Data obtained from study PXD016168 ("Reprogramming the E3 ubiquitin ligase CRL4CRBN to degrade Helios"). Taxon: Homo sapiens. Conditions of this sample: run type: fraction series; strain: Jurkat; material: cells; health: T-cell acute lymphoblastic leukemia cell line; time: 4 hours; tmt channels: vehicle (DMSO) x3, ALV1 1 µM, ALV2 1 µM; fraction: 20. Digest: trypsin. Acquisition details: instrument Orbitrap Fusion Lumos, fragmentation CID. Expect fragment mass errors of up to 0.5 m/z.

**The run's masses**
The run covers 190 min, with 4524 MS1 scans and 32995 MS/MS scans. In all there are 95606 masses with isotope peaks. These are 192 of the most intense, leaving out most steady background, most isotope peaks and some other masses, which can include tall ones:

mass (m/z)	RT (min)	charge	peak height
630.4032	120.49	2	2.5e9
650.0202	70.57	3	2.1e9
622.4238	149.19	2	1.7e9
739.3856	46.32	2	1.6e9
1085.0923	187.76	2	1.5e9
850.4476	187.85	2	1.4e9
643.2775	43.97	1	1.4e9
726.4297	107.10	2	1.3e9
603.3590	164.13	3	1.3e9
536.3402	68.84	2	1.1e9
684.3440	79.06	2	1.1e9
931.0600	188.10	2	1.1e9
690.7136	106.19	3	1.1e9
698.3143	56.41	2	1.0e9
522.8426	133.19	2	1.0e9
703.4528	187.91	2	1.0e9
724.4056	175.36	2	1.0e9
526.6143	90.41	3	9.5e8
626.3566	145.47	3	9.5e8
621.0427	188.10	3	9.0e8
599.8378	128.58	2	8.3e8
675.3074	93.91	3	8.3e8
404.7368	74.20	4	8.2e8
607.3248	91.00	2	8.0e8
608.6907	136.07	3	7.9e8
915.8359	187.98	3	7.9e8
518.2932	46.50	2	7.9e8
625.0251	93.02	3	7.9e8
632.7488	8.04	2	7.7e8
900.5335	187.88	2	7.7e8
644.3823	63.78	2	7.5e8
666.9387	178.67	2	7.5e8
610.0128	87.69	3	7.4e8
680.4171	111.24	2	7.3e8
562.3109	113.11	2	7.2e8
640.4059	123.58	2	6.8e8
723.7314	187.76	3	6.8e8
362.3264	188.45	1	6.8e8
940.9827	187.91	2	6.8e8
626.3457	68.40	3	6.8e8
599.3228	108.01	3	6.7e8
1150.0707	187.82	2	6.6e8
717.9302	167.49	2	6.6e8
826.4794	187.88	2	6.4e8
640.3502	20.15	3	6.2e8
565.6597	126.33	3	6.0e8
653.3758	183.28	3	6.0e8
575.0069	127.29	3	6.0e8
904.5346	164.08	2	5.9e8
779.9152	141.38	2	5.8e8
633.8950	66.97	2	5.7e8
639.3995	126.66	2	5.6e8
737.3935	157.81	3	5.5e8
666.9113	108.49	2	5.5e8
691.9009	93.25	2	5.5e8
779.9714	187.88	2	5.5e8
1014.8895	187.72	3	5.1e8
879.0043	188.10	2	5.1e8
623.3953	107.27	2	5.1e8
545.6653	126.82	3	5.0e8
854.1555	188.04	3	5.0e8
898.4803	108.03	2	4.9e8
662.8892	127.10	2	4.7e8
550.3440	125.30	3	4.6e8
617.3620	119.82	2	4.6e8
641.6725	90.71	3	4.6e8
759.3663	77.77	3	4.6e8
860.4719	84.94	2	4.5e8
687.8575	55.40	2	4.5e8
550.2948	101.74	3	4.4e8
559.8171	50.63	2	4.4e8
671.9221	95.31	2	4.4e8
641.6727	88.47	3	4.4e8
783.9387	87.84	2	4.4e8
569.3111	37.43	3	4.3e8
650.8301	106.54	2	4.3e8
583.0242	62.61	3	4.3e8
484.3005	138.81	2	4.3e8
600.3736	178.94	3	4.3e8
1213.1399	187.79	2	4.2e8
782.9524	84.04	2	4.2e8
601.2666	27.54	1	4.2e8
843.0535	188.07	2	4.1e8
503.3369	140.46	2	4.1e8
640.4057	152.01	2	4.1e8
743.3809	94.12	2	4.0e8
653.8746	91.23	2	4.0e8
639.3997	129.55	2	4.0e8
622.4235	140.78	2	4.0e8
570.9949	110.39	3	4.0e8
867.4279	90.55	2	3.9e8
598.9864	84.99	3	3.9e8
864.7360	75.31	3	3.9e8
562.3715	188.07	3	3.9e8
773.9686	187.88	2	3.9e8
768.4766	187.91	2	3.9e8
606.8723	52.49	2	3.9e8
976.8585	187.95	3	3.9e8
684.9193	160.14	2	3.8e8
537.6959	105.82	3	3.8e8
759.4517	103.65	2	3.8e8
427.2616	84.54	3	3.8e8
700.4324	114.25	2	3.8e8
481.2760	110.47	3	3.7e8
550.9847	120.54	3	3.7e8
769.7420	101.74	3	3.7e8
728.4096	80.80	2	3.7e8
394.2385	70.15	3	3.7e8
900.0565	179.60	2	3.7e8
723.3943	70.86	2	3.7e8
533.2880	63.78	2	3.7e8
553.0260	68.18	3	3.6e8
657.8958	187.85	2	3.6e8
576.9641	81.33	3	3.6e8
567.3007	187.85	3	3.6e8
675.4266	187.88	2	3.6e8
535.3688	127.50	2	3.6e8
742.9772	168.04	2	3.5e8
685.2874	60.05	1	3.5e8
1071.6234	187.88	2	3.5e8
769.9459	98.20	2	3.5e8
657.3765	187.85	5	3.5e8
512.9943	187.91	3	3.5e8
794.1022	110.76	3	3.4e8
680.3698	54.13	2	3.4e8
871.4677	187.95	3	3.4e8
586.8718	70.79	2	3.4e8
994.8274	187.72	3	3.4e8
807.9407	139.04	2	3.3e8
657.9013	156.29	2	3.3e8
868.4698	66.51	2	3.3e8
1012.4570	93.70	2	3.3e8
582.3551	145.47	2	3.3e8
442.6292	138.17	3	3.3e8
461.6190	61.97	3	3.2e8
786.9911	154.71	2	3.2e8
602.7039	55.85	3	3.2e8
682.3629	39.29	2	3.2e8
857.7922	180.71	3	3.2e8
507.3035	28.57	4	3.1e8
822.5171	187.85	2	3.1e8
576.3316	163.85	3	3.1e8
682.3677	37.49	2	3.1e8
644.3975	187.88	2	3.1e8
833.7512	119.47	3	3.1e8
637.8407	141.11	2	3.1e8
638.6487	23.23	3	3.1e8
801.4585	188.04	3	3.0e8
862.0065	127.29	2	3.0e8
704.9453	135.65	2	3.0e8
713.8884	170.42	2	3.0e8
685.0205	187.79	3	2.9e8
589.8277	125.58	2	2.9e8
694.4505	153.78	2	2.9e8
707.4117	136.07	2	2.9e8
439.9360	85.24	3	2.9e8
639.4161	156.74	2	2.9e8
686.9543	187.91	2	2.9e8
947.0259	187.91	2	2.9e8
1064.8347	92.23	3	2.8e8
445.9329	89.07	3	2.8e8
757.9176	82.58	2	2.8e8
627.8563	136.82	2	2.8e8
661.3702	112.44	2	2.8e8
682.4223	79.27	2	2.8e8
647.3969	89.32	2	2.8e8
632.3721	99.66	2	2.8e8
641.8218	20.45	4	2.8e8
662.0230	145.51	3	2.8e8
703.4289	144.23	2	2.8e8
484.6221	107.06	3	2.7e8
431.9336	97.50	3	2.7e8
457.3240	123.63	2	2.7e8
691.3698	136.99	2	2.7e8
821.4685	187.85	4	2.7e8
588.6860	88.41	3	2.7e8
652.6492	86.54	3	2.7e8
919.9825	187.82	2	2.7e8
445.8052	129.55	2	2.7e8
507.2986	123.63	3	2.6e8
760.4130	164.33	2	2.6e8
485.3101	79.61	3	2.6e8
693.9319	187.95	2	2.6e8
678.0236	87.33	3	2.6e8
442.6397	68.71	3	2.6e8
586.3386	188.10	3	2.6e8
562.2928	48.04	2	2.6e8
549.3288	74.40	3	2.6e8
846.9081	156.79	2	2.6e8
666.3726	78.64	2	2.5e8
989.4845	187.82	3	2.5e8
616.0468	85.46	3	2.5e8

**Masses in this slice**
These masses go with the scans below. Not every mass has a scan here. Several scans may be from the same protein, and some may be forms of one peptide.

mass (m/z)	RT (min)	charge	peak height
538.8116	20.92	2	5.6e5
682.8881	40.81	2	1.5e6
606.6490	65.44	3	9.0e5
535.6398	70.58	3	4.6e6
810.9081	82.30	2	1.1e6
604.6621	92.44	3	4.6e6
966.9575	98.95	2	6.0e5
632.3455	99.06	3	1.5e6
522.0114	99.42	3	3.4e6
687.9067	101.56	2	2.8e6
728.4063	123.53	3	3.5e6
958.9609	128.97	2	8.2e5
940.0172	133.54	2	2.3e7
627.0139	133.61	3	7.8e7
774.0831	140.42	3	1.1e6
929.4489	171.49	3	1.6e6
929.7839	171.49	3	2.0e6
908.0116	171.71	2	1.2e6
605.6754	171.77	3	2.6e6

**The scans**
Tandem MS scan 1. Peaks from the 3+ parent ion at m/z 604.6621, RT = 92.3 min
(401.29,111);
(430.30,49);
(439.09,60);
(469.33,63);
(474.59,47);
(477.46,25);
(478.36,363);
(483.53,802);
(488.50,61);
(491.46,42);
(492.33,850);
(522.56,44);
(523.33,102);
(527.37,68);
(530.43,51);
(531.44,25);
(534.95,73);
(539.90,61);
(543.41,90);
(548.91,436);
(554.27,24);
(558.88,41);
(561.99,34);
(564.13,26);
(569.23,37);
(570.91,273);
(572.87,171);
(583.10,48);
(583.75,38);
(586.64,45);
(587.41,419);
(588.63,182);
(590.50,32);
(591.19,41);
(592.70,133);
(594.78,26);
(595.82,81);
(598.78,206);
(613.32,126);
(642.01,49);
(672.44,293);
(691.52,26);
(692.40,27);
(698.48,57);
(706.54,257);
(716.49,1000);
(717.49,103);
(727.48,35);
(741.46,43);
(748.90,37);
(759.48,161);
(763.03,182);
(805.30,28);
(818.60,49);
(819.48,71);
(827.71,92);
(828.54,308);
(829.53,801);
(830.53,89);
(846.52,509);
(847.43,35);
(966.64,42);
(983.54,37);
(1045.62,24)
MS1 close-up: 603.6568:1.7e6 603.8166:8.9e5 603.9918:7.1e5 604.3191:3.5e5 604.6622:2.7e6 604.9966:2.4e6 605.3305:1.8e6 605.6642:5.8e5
Likeliest peptide: [TMT6plex]-EALESSHLEGELLR
Confidence in the match: high
Close rivals: none
Identified fragments: y6 at 716.49 | b7^2 at 492.33 | b7-18^2 or y8^2 at 483.53 | y7 at 829.53 | b6 at 846.52 | b8^2 at 548.91 | y5 at 587.41 | b6-18 at 828.54 | b4 at 672.44 | y10^2 at 570.91 | b11^2 at 706.54 | parent-18^3 at 598.78 | b12^2 at 763.03 | b5 at 759.48 | b9^2 at 613.32 | y3 at 401.29 | y6 13C at 717.49 | b3 at 543.41 | y7 13C at 830.53 | b13^2 at 819.48 | y9^2 at 527.37 | y6-18 at 698.48 | y4 at 530.43 | b10^2 at 642.01 | b2 at 430.30 | b5-18 at 741.46 | y8 at 966.64 | b7 at 983.54 | y13^2 at 727.48 | b6 13C at 847.43

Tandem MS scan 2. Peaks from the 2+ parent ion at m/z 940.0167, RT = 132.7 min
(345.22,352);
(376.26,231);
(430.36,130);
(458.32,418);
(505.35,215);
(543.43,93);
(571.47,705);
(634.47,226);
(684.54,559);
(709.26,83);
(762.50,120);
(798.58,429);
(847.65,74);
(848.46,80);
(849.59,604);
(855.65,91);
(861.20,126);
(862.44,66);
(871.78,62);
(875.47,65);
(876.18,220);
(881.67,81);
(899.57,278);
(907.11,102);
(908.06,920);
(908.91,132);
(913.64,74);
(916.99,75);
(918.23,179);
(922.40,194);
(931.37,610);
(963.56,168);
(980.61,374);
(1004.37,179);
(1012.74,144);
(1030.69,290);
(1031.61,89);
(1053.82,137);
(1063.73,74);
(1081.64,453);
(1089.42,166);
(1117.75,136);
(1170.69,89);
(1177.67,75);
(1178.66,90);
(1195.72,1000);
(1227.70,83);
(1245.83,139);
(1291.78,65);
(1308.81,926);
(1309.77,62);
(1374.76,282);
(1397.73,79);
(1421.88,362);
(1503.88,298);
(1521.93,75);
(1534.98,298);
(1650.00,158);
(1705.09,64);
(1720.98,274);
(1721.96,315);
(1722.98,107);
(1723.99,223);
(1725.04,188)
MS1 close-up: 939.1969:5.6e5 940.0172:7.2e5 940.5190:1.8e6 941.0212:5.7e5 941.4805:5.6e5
Likeliest peptide: [TMT6plex]-DLLLNTMSQEEK[TMT6plex]
Confidence in the match: high
Close rivals: none
Identified fragments: y8 at 1195.72 | y9 at 1308.81 | b3 at 571.47 | parent-18^2 at 931.37 | y5 at 849.59 | b4 at 684.54 | y7 at 1081.64 | b5 at 798.58 | b2 at 458.32 | y6 at 980.61 | y10 at 1421.88 | b1 at 345.22 | b11 at 1503.88 | y11 at 1534.98 | b7 at 1030.69 | b10 at 1374.76 | b6 at 899.57 | y1 at 376.26 | y3 at 634.47 | y2 at 505.35 | y6-17 at 963.56 | b7-18 at 1012.74 | b9 at 1245.83 | b8 at 1117.75 | a2 at 430.36 | y4 at 762.50 | a3 at 543.43 | y8-17 at 1178.66 | b7 13C at 1031.61 | b9-18 at 1227.70 | b6-18 at 881.67 | y8-18 at 1177.67 | y7-18 at 1063.73 | y9-17 at 1291.78 | y9 13C at 1309.77 | a6 at 871.78

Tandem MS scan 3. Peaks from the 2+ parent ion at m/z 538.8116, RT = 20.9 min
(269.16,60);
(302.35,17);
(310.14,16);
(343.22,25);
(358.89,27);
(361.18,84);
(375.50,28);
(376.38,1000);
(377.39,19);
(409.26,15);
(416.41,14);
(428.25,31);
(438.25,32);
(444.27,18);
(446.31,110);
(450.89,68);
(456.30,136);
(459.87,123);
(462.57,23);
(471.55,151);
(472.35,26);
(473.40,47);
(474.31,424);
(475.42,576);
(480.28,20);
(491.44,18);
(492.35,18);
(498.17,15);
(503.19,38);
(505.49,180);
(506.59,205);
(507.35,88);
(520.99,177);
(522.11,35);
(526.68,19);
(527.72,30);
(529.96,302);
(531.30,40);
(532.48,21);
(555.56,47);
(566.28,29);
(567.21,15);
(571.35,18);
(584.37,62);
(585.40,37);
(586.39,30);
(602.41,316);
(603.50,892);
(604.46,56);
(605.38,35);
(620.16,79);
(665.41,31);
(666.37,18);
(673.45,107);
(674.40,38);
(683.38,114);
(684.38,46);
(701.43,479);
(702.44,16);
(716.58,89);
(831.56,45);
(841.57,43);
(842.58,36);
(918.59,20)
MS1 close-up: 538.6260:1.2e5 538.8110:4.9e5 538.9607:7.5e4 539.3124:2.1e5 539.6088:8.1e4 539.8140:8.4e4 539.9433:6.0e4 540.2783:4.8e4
Likeliest peptide: ASSDIQVK[TMT6plex]
Confidence in the match: high
Close rivals: none
Identified fragments: y1 at 376.38 | y3 at 603.50 | y2 at 475.42 | b7 at 701.43 | b5 at 474.31 | b6 at 602.41 | parent-18^2 at 529.96 | b5-18 at 456.30 | y6^2 at 459.87 | b7-18 at 683.38 | a5 at 446.31 | a7 at 673.45 | y4 at 716.58 | b4 at 361.18 | b6-18 at 584.37 | y3 13C at 604.46 | y5 at 831.56 | y4^2 at 358.89 | b4-18 at 343.22 | y6 at 918.59 | y1 13C at 377.39 | b7 13C at 702.44

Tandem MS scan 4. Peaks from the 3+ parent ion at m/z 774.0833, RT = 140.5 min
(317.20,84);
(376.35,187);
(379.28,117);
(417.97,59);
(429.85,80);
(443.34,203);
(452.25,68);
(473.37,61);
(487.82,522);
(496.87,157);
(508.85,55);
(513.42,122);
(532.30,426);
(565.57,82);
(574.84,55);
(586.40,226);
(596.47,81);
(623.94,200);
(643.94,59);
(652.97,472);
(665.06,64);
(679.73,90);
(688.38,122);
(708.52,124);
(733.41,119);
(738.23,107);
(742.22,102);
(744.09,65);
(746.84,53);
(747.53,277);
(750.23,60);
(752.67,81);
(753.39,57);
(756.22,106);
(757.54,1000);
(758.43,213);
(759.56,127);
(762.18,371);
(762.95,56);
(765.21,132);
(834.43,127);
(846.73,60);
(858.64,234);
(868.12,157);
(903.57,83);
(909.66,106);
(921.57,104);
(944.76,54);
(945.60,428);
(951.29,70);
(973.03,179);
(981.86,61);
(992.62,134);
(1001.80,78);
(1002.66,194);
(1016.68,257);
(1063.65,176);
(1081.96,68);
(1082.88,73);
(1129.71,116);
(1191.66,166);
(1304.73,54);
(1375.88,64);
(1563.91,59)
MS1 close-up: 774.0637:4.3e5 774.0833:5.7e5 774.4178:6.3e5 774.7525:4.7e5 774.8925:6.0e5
Likeliest peptide: [TMT6plex]-SPGDFTSAAQLASTPFHK[TMT6plex]
Confidence in the match: high
Close rivals: none
Identified fragments: y4 at 757.54 | b11^2 at 652.97 | y6 at 945.60 | b9^2 at 532.30 | y7 at 1016.68 | y5 at 858.64 | b4 at 586.40 | y4 13C at 758.43 | a3 at 443.34 | y17^2 at 1002.66 | y1 at 376.35 | b17^2 at 973.03 | b9 at 1063.65 | b10 at 1191.66 | y14^2 at 868.12 | b8 at 992.62 | b6 at 834.43 | y2 at 513.42 | b12^2 at 688.38 | b5 at 733.41 | y4^2 at 379.28 | y8 at 1129.71 | b7 at 921.57 | b12-18^2 at 679.73 | b1 at 317.20 | b7-18 at 903.57 | y8^2 at 565.57 | b10^2 at 596.47 | y5^2 at 429.85 | y12^2 at 744.09 | b12 at 1375.88 | y10^2 at 665.06 | y6^2 at 473.37 | b11-18^2 at 643.94 | b14 at 1563.91 | y7^2 at 508.85 | b11 at 1304.73

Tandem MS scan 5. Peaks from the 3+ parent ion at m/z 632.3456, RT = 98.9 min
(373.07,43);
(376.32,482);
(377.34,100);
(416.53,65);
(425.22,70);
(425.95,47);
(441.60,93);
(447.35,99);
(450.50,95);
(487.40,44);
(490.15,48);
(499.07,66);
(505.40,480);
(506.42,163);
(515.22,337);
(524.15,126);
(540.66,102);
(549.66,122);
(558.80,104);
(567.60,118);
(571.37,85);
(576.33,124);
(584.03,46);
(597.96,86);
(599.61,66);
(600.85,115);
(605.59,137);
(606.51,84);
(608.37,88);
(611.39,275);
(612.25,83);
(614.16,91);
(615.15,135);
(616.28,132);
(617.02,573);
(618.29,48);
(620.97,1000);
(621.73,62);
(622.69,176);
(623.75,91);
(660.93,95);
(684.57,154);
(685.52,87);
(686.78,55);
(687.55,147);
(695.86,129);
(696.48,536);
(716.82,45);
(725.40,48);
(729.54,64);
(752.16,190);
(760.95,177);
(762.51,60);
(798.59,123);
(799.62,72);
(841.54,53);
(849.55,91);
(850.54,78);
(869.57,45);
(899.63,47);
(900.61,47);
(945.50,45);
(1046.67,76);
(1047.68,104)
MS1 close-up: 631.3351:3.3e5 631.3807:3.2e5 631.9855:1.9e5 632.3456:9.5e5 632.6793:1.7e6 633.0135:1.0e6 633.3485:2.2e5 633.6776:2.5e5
Relative to scan 2, the neutral mass is about 16.00 Da heavier. The peaks in common include scan 2's b3, b4, b5, b6, y1, y2, y4 and y5. Shifted by that mass: scan 2's b7 to 1046.67.
Likeliest peptide: [TMT6plex]-DLLLNTM[Oxidation]SQEEK[TMT6plex]
Confidence in the match: high
Close rivals: none
Identified fragments: y1 at 376.32 | y2 at 505.40 | b7-18^2 at 515.22 | y2 13C at 506.42 | b4 at 684.57 | b10^2 at 695.86 | b7^2 at 524.15 | b5 at 798.59 | y7^2 at 549.66 | b8^2 at 567.60 | y1 13C at 377.34 | b6^2 at 450.50 | y5 at 849.55 | b4 13C at 685.52 | b3 at 571.37 | b7 at 1046.67 | b5 13C at 799.62 | y6^2 at 499.07 | y4 at 762.51 | b6 at 899.63 | y2-18 at 487.40

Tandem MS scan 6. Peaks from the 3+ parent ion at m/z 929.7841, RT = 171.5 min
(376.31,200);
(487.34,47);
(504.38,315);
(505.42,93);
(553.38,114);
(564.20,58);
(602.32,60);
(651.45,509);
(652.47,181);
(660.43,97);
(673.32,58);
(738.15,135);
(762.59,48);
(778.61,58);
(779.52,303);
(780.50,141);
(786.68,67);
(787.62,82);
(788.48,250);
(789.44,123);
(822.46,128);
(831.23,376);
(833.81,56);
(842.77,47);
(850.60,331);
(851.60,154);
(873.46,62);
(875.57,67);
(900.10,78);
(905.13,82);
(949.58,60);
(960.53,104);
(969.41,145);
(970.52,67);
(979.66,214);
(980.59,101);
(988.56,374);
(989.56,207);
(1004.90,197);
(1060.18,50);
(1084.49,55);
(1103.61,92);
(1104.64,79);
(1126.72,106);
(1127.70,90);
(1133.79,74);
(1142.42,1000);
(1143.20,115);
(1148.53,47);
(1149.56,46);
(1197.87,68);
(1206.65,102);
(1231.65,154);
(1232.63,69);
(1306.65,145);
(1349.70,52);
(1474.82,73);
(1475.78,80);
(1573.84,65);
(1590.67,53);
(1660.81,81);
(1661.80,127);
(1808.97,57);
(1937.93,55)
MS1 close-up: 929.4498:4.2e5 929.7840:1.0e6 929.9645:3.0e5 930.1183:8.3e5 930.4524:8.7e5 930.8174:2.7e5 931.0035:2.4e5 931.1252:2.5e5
Likeliest peptide: [TMT6plex]-DEWQSLDQN[Deamidated]EDAFEAQFQK[TMT6plex]
Confidence in the match: low
Close rivals: [TMT6plex]-DEWQSLDQ[Deamidated]NEDAFEAQFQK[TMT6plex] [very low]; [TMT6plex]-DEWQSLDQNEDAFEAQFQK[TMT6plex] at M+1 [very low]
The extra dalton could be deamidation or an isotope peak.
Identified fragments under the best match: b17^2 at 1142.42 | y3 at 651.45 | b12^2 at 831.23 | b6 at 988.56 | y5 at 850.60 | y2 at 504.38 | y4 at 779.52 | b4 at 788.48 | y6 at 979.66 | b6 13C at 989.56 | y1 at 376.31 | b15^2 at 1004.90 | y3 13C at 652.47 | y5 13C at 851.60 | b8 at 1231.65 | b14^2 at 969.41 | y4 13C at 780.50 | b10^2 at 738.15 | b12-18^2 at 822.46 | b12 at 1661.80 | b4 13C at 789.44 | y7 at 1126.72 | a6 or b14-18^2 at 960.53 | b18^2 at 1206.65 | y6 13C at 980.59 | b3 at 660.43 | y2 13C at 505.42 | b7 at 1103.61 | y7 13C at 1127.70 | b13^2 at 905.13 | b10 at 1475.78 | b7 13C at 1104.64 | b17-18^2 at 1133.79 | b8 13C at 1232.63 | b5 at 875.57 | b13 at 1808.97 | b14 at 1937.93 | b11 at 1590.67 | b16-18^2 at 1060.18 | y4-17 at 762.59 | y17-18^2 at 1148.53 | y2-17 at 487.34

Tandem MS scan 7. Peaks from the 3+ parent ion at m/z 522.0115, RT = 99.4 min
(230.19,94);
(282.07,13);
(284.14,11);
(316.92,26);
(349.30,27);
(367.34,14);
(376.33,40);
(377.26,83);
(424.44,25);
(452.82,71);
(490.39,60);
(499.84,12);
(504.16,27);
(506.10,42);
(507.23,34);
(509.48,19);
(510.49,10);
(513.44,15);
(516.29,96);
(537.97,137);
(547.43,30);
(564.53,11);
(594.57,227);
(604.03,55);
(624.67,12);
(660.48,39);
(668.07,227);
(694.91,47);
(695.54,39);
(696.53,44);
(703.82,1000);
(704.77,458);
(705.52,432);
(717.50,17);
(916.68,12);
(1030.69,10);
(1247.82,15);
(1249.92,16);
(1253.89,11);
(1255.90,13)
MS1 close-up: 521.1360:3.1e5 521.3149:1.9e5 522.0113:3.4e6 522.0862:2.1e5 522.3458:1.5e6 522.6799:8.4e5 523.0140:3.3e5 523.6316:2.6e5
Likeliest peptide: [TMT6plex]-FLGIGNK[TMT6plex]K[TMT6plex]
Confidence in the match: fairly high
Close rivals: none
Identified fragments: y7^2 at 594.57 | y6^2 at 537.97 | parent-18^3 at 516.29 | b1 at 377.26 | y4^2 at 452.82 | b2 at 490.39 | y1 at 376.33 | b4 at 660.48 | b3 at 547.43 | a1 at 349.30 | y3^2 at 424.44 | b5 at 717.50

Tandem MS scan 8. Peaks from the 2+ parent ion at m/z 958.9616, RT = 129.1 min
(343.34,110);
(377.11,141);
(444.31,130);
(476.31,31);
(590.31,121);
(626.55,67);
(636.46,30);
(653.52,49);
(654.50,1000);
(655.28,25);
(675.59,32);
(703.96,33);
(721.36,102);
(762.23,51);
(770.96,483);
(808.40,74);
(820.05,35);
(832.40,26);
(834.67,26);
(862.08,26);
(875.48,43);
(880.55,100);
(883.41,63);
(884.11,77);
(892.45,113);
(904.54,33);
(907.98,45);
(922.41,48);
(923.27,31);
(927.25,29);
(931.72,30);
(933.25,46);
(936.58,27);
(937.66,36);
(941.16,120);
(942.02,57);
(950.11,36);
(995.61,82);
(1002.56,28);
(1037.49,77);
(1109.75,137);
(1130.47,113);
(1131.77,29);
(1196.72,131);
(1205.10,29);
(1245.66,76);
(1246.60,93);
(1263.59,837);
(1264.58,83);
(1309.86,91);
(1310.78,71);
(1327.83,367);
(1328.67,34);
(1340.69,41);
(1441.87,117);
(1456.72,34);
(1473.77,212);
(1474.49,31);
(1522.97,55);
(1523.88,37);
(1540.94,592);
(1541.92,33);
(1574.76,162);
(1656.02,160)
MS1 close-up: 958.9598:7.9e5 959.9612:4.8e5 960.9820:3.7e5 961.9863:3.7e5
Likeliest peptide: [TMT6plex]-LTPLPEDNSMNVDQD
Confidence in the match: high
Close rivals: none
Identified fragments: b4 at 654.50 | y11 at 1263.59 | b12 at 1540.94 | b10 at 1327.83 | y13 at 1473.77 | y14 at 1574.76 | b13 at 1656.02 | y3 at 377.11 | b8 at 1109.75 | b9 at 1196.72 | b2 at 444.31 | y5 at 590.31 | b11 at 1441.87 | b1 at 343.34 | y6 at 721.36 | b6 at 880.55 | y11-17 at 1246.60 | b10-18 at 1309.86 | y11 13C at 1264.58 | b7 at 995.61 | y9 at 1037.49 | y11-18 at 1245.66 | y7 at 808.40 | a4 at 626.55 | b12-18 at 1522.97 | y8 at 922.41 | parent-18^2 at 950.11 | y13-17 at 1456.72 | b10 13C at 1328.67 | y8-18 at 904.54 | b12 13C at 1541.92 | y8 13C at 923.27 | y4 at 476.31 | b4-18 at 636.46

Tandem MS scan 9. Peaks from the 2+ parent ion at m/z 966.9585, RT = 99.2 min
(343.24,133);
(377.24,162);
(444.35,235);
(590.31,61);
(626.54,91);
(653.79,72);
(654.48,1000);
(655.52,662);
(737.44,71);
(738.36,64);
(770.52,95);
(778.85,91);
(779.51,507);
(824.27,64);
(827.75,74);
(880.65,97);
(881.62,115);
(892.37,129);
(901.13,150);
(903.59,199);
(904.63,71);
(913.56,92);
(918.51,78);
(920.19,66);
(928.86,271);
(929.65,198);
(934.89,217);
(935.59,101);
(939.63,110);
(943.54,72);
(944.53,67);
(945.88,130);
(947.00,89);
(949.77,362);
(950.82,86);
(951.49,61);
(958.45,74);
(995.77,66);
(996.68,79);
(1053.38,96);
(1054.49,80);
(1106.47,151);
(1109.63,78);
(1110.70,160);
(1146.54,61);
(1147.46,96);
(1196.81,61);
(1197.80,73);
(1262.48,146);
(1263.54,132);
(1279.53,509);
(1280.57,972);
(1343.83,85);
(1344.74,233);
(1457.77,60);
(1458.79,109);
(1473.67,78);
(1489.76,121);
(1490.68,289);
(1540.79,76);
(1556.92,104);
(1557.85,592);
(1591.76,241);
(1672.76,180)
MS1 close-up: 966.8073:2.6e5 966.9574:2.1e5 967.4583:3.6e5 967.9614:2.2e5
Compared with scan 8, this peptide measures about 15.99 Da heavier. Shared peaks include scan 8's b2, b4, b6, b7, b8, b9, y3 and y5. Shifted by that mass: scan 8's b10 to 1343.83, b11 to 1457.77, b12 to 1556.92, y6 to 737.44, y7 to 824.27.
Likeliest peptide: [TMT6plex]-LTPLPEDNSM[Oxidation]NVDQD
Confidence in the match: high
Close rivals: none
Identified fragments: b4 at 654.48 | y11 at 1279.53 | b2 at 444.35 | y3 at 377.24 | y11-17 at 1262.48 | b1 at 343.24 | y11-17 13C at 1263.54 | y13 at 1489.76 | b12 at 1556.92 | b6 at 880.65 | y9 at 1053.38 | a4 at 626.54 | b10 at 1343.83 | y9 13C at 1054.49 | b8 at 1109.63 | y6 at 737.44 | b7 at 995.77 | y7 at 824.27 | b9 at 1196.81 | y5 at 590.31 | b11 at 1457.77

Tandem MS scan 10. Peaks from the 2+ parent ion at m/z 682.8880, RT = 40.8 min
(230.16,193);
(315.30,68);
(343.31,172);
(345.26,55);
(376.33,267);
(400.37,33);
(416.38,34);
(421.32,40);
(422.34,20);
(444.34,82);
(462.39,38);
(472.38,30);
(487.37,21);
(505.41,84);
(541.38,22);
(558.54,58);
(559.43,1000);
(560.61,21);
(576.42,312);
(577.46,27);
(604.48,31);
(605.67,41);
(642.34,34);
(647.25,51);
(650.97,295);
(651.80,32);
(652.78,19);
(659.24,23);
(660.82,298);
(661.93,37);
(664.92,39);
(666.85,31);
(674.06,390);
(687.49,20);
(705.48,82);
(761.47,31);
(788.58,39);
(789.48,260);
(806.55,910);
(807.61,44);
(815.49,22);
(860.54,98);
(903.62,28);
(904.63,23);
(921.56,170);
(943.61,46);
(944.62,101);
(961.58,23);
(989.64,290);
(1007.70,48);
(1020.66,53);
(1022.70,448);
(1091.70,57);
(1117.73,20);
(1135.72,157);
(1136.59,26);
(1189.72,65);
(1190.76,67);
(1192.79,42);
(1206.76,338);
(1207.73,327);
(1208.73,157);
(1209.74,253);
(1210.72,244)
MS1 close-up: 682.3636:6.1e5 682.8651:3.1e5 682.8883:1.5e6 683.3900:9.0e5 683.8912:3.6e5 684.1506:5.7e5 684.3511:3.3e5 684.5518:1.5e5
Likeliest peptide: [TMT6plex]-LTDTEAEK[TMT6plex]
Confidence in the match: high
Close rivals: none
Identified fragments: b3 at 559.43 | y5 at 806.55 | y7 at 1022.70 | parent-18^2 at 674.06 | y3 at 576.42 | b7 at 989.64 | y1 at 376.33 | b5 at 789.48 | b1 at 343.31 | y6 at 921.56 | b6 at 860.54 | y2 at 505.41 | b2 at 444.34 | y4 at 705.48 | a1 at 315.30 | y5 13C at 807.61 | y5-18 at 788.58 | a2 at 416.38 | a5 at 761.47 | y6-18 at 903.62 | y3 13C at 577.46 | a7 at 961.58 | b3-18 at 541.38 | b3 13C at 560.61 | y2-18 at 487.37 | y4-18 at 687.49

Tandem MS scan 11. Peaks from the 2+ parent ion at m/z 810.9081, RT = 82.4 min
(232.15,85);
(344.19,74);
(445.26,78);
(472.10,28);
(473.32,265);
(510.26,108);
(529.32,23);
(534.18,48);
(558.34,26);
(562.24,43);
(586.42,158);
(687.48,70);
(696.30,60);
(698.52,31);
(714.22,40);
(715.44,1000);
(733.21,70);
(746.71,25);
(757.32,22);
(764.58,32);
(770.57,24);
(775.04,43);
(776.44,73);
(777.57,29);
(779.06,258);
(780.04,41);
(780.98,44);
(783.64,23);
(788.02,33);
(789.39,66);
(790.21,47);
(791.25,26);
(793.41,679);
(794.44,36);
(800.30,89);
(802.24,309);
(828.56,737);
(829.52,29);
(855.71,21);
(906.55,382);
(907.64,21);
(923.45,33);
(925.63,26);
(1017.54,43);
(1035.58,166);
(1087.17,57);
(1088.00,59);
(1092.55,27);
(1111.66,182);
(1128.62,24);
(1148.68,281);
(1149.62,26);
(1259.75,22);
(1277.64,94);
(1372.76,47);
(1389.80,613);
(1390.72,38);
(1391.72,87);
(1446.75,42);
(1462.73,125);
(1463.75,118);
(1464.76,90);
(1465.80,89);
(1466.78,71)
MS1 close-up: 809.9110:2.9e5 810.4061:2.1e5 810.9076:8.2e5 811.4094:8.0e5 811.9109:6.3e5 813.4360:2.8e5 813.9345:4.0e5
Likeliest peptide: [TMT6plex]-NELEIPGQ[Deamidated]YDGR
Confidence in the match: high
Close rivals: none
Identified fragments: b4 at 715.44 | b5 at 828.56 | y7 at 793.41 | b10 at 1389.80 | y8 at 906.55 | parent-18^2 at 802.24 | y10 at 1148.68 | b2 at 473.32 | b8 at 1111.66 | y9 at 1035.58 | b3 at 586.42 | y4 at 510.26 | y11 at 1277.64 | y2 at 232.15 | b1 at 344.19 | y7-17 at 776.44 | a4 at 687.48 | y6 at 696.30 | b10-17 at 1372.76 | y9-18 at 1017.54 | b11 at 1446.75 | b10 13C at 1390.72 | y7 13C at 794.44 | b4-17 at 698.52 | y7-17 13C at 777.57 | b5 13C at 829.52 | y10 13C at 1149.62 | a3 at 558.34 | b6 at 925.63 | y11-18 at 1259.75

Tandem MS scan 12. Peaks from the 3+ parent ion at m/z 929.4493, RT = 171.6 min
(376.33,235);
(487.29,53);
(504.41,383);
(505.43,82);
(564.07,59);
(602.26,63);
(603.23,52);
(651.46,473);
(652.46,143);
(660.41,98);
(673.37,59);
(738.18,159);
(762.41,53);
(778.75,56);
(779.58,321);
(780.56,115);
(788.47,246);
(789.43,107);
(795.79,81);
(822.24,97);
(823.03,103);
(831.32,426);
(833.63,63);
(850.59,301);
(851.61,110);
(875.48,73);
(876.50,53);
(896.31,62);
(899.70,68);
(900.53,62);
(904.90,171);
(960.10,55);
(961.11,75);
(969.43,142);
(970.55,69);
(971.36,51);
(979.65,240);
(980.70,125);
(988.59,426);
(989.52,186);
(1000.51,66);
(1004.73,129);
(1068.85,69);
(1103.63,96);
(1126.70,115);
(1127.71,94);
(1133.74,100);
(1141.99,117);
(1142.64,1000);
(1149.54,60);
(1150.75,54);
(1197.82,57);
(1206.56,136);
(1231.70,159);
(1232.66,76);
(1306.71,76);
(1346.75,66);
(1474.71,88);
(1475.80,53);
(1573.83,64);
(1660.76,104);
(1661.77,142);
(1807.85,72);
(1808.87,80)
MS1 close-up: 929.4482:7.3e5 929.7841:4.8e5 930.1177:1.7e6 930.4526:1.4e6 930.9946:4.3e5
Likeliest peptide: [TMT6plex]-DEWQSLDQNEDAFEAQFQK[TMT6plex]
Confidence in the match: high
Close rivals: none
Identified fragments: y3 at 651.46 | b6 at 988.59 | b12^2 at 831.32 | y2 at 504.41 | y4 at 779.58 | y5 at 850.59 | b4 at 788.47 | y6 at 979.65 | y1 at 376.33 | b6 13C at 989.52 | b13^2 at 904.90 | b10^2 at 738.18 | b8 at 1231.70 | y3 13C at 652.46 | b15^2 at 1004.73 | y6 13C at 980.70 | b17^2 at 1141.99 | y7 at 1126.70 | y4 13C at 780.56 | y5 13C at 851.61 | b4 13C at 789.43 | b12 at 1660.76 | b3 at 660.41 | b12-18^2 at 822.24 | b7 at 1103.63 | y7 13C at 1127.71 | b10 at 1474.71 | y2 13C at 505.43 | b11^2 at 795.79 | b13 13C at 1808.87 | b8 13C at 1232.66 | b5 at 875.48 | b13 at 1807.85 | b16^2 at 1068.85 | b9^2 at 673.37 | y7^2 at 564.07 | y8 at 1197.82 | y11^2 at 778.75 | b14-18^2 at 960.10 | b10 13C at 1475.80 | b5 13C at 876.50

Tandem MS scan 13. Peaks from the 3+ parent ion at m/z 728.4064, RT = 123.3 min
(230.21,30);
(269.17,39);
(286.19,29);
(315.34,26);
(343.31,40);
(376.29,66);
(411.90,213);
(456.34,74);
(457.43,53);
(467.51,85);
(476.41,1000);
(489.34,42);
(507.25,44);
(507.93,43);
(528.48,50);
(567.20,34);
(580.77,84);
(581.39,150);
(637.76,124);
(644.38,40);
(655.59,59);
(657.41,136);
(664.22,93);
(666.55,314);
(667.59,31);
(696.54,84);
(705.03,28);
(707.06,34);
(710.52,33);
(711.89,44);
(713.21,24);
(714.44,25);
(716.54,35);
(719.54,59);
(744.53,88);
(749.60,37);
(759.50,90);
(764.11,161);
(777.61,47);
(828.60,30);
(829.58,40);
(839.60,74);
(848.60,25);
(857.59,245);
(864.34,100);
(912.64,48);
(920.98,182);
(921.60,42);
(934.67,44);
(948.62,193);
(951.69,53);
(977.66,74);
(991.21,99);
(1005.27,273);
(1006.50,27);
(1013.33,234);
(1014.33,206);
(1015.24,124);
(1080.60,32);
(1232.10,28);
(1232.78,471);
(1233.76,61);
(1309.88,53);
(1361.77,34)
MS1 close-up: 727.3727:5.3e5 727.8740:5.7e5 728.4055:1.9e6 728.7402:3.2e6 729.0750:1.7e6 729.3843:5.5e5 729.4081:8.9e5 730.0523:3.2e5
Likeliest peptide: [TMT6plex]-INAESLPYDERPLPAIR
Confidence in the match: high
Close rivals: none
Identified fragments: y8^2 at 476.41 | b9 at 1232.78 | y6 at 666.55 | b16^2 at 1005.27 | b6 at 857.59 | y7^2 at 411.90 | b15^2 at 948.62 | y16^2 at 920.98 | y13^2 at 764.11 | b4 at 657.41 | y15^2 at 864.34 | y11^2 at 664.22 | b11^2 at 759.50 | b5 at 744.53 | y8-18^2 at 467.51 | y4 at 456.34 | b6-18 at 839.60 | b9 13C at 1233.76 | b2 at 457.43 | y8 at 951.69 | b3 at 528.48 | y8-17 at 934.67 | b1 at 343.31 | a6 at 829.58 | a5 at 716.54 | b10 at 1361.77 | y6 13C at 667.59 | y14^2 at 828.60 | a1 at 315.34

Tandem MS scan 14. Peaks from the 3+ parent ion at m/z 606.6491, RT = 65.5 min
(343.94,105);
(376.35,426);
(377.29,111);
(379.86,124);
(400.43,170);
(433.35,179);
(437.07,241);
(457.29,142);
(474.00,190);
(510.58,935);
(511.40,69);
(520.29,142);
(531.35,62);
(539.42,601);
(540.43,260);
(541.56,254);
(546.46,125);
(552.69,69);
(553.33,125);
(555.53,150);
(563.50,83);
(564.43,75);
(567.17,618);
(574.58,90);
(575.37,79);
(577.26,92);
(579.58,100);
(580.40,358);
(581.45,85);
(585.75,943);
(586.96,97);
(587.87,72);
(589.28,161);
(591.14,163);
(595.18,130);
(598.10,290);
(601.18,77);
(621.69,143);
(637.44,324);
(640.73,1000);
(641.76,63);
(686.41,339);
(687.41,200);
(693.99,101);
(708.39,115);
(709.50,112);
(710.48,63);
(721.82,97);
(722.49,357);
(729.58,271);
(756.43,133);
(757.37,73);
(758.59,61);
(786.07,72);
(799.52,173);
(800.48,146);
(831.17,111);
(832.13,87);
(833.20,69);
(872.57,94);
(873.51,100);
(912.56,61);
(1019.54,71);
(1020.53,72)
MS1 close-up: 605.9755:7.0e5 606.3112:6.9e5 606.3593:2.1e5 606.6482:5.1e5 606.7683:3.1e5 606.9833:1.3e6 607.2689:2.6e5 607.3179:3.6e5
Likeliest peptide: [TMT6plex]-HDVGAYM[Oxidation]LM[Oxidation]YK[TMT6plex]
Confidence in the match: high
Close rivals: none
Identified fragments: b9^2 at 640.73 | b7^2 at 510.58 | b8^2 at 567.17 | y2 at 539.42 | y1 at 376.35 | y3 at 686.41 | y2 13C at 540.43 | b6^2 at 437.07 | y3 13C at 687.41 | y5^2 at 474.00 | y4 at 799.52 | y4^2 at 400.43 | y7^2 at 591.14 | y6^2 at 555.53 | a3 at 553.33 | y1 13C at 377.29 | y3^2 at 343.94 | b10^2 at 721.82 | b6 at 872.57 | b7 at 1019.54

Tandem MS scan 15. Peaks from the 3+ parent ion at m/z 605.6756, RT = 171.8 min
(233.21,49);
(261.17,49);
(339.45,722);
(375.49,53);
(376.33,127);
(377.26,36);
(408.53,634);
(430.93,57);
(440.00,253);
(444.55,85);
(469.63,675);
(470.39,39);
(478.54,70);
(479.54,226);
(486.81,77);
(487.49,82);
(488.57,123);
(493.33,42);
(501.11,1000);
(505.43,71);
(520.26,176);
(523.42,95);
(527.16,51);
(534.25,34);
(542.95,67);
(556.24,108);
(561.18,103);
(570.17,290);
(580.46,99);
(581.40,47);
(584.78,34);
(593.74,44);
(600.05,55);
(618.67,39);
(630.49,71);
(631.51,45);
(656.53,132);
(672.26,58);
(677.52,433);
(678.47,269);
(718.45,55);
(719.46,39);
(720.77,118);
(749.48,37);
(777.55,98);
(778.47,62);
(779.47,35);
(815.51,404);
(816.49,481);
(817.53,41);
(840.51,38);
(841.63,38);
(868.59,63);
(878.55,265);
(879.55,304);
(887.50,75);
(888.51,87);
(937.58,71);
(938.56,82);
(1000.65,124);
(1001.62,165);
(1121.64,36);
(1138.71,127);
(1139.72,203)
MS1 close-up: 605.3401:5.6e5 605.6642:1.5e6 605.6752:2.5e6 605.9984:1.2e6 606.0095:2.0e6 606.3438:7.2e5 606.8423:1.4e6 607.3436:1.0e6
Likeliest peptide: [TMT6plex]-TDAIFTPYPGFK[TMT6plex]
Confidence in the match: high
Close rivals: none
Identified fragments: y4^2 at 339.45 | y6^2 at 469.63 | y4 at 677.52 | b8^2 at 570.17 | b6 at 878.55 | b6^2 at 440.00 | b7-18^2 at 479.54 | y7^2 at 520.26 | b8 at 1138.71 | y1 at 376.33 | b7^2 at 488.57 | b11^2 at 720.77 | y3 at 580.46 | b5 at 777.55 | y2 at 523.42 | y6 at 937.58 | b4 at 630.49 | y2-18 at 505.43 | b5 13C at 778.47 | b6-18^2 at 430.93 | y3 13C at 581.40 | y5 at 840.51 | a5 at 749.48 | y1 13C at 377.26

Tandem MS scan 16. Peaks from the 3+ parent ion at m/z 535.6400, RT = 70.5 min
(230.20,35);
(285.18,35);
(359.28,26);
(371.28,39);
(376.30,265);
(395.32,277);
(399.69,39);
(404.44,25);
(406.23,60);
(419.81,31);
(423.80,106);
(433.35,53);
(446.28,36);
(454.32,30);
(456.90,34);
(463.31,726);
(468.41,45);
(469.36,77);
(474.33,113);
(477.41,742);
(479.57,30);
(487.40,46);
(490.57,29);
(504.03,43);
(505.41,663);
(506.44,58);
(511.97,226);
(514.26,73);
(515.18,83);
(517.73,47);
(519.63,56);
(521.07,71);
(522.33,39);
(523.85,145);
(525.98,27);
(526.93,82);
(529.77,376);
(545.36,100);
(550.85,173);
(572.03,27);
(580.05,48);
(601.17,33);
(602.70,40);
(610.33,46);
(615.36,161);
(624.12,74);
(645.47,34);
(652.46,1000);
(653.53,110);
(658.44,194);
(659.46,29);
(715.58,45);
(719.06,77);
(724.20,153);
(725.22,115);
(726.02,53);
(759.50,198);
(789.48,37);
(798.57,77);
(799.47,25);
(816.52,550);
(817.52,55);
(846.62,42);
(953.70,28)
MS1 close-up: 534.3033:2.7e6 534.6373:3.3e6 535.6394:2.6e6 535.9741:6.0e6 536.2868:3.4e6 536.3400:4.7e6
Likeliest peptide: [TMT6plex]-ESVITGHFEK[TMT6plex]
Confidence in the match: high
Close rivals: none
Identified fragments: y3 at 652.46 | b7^2 at 477.41 | y2 at 505.41 | b6 at 816.52 | parent-18^3 at 529.77 | y4^2 at 395.32 | y1 at 376.30 | b5 at 759.50 | b4 at 658.44 | b8^2 at 550.85 | y6^2 at 474.33 | y3 13C at 653.53 | y5^2 at 423.80 | b3 at 545.36 | y2 13C at 506.44 | b6 13C at 817.52 | y2-18 at 487.40 | y5 at 846.62 | y4 at 789.48 | b2 at 446.28 | b4 13C at 659.46 | b7 at 953.70

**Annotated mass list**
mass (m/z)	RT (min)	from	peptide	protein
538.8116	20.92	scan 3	ASSDIQVK[TMT6plex]	STMN1
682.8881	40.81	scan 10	[TMT6plex]-LTDTEAEK[TMT6plex]	CEP250
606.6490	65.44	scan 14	[TMT6plex]-HDVGAYM[Oxidation]LM[Oxidation]YK[TMT6plex]	PRKDC
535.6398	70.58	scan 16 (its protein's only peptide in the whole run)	[TMT6plex]-ESVITGHFEK[TMT6plex]	LMTK2 (rests on one peptide)
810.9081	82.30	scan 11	[TMT6plex]-NELEIPGQ[Deamidated]YDGR	PRKDC
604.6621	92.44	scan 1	[TMT6plex]-EALESSHLEGELLR	CEP250
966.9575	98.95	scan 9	[TMT6plex]-LTPLPEDNSM[Oxidation]NVDQD	PRKDC
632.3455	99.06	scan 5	[TMT6plex]-DLLLNTM[Oxidation]SQEEK[TMT6plex]	PRKDC
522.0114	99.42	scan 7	[TMT6plex]-FLGIGNK[TMT6plex]K[TMT6plex]	-
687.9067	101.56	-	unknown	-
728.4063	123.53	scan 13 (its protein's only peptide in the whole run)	[TMT6plex]-INAESLPYDERPLPAIR	CEP104 (rests on one peptide)
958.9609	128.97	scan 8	[TMT6plex]-LTPLPEDNSMNVDQD	PRKDC
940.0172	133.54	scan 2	[TMT6plex]-DLLLNTMSQEEK[TMT6plex]	PRKDC
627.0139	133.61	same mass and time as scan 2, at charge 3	[TMT6plex]-DLLLNTMSQEEK[TMT6plex]	PRKDC
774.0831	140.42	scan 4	[TMT6plex]-SPGDFTSAAQLASTPFHK[TMT6plex]	BUB1
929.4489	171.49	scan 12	[TMT6plex]-DEWQSLDQNEDAFEAQFQK[TMT6plex]	BUB1
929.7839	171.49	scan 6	[TMT6plex]-DEWQSLDQN[Deamidated]EDAFEAQFQK[TMT6plex] (uncertain)	BUB1
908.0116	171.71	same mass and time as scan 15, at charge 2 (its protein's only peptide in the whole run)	[TMT6plex]-TDAIFTPYPGFK[TMT6plex]	MBIP (rests on one peptide)
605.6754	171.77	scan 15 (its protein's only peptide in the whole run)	[TMT6plex]-TDAIFTPYPGFK[TMT6plex]	MBIP (rests on one peptide)

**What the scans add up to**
- Scans 1 and 10: 2 peptides of Centrosome-associated protein CEP250 (CEP250, Q9BV73). These scans cover residues 547-560 and 1273-1280 of its 2442 residues.
- Scans 2, 5, 8, 9, 11 and 14: 4 peptides of DNA-dependent protein kinase catalytic subunit (PRKDC, P78527). These scans cover residues 3197-3211, 3697-3708, 3814-3825 and 3850-3860 of its 4128 residues.
- Scans 4, 6 and 12: 2 peptides of Mitotic checkpoint serine/threonine-protein kinase BUB1 (BUB1, O43683). These scans cover residues 488-506 and 596-613 of its 1085 residues.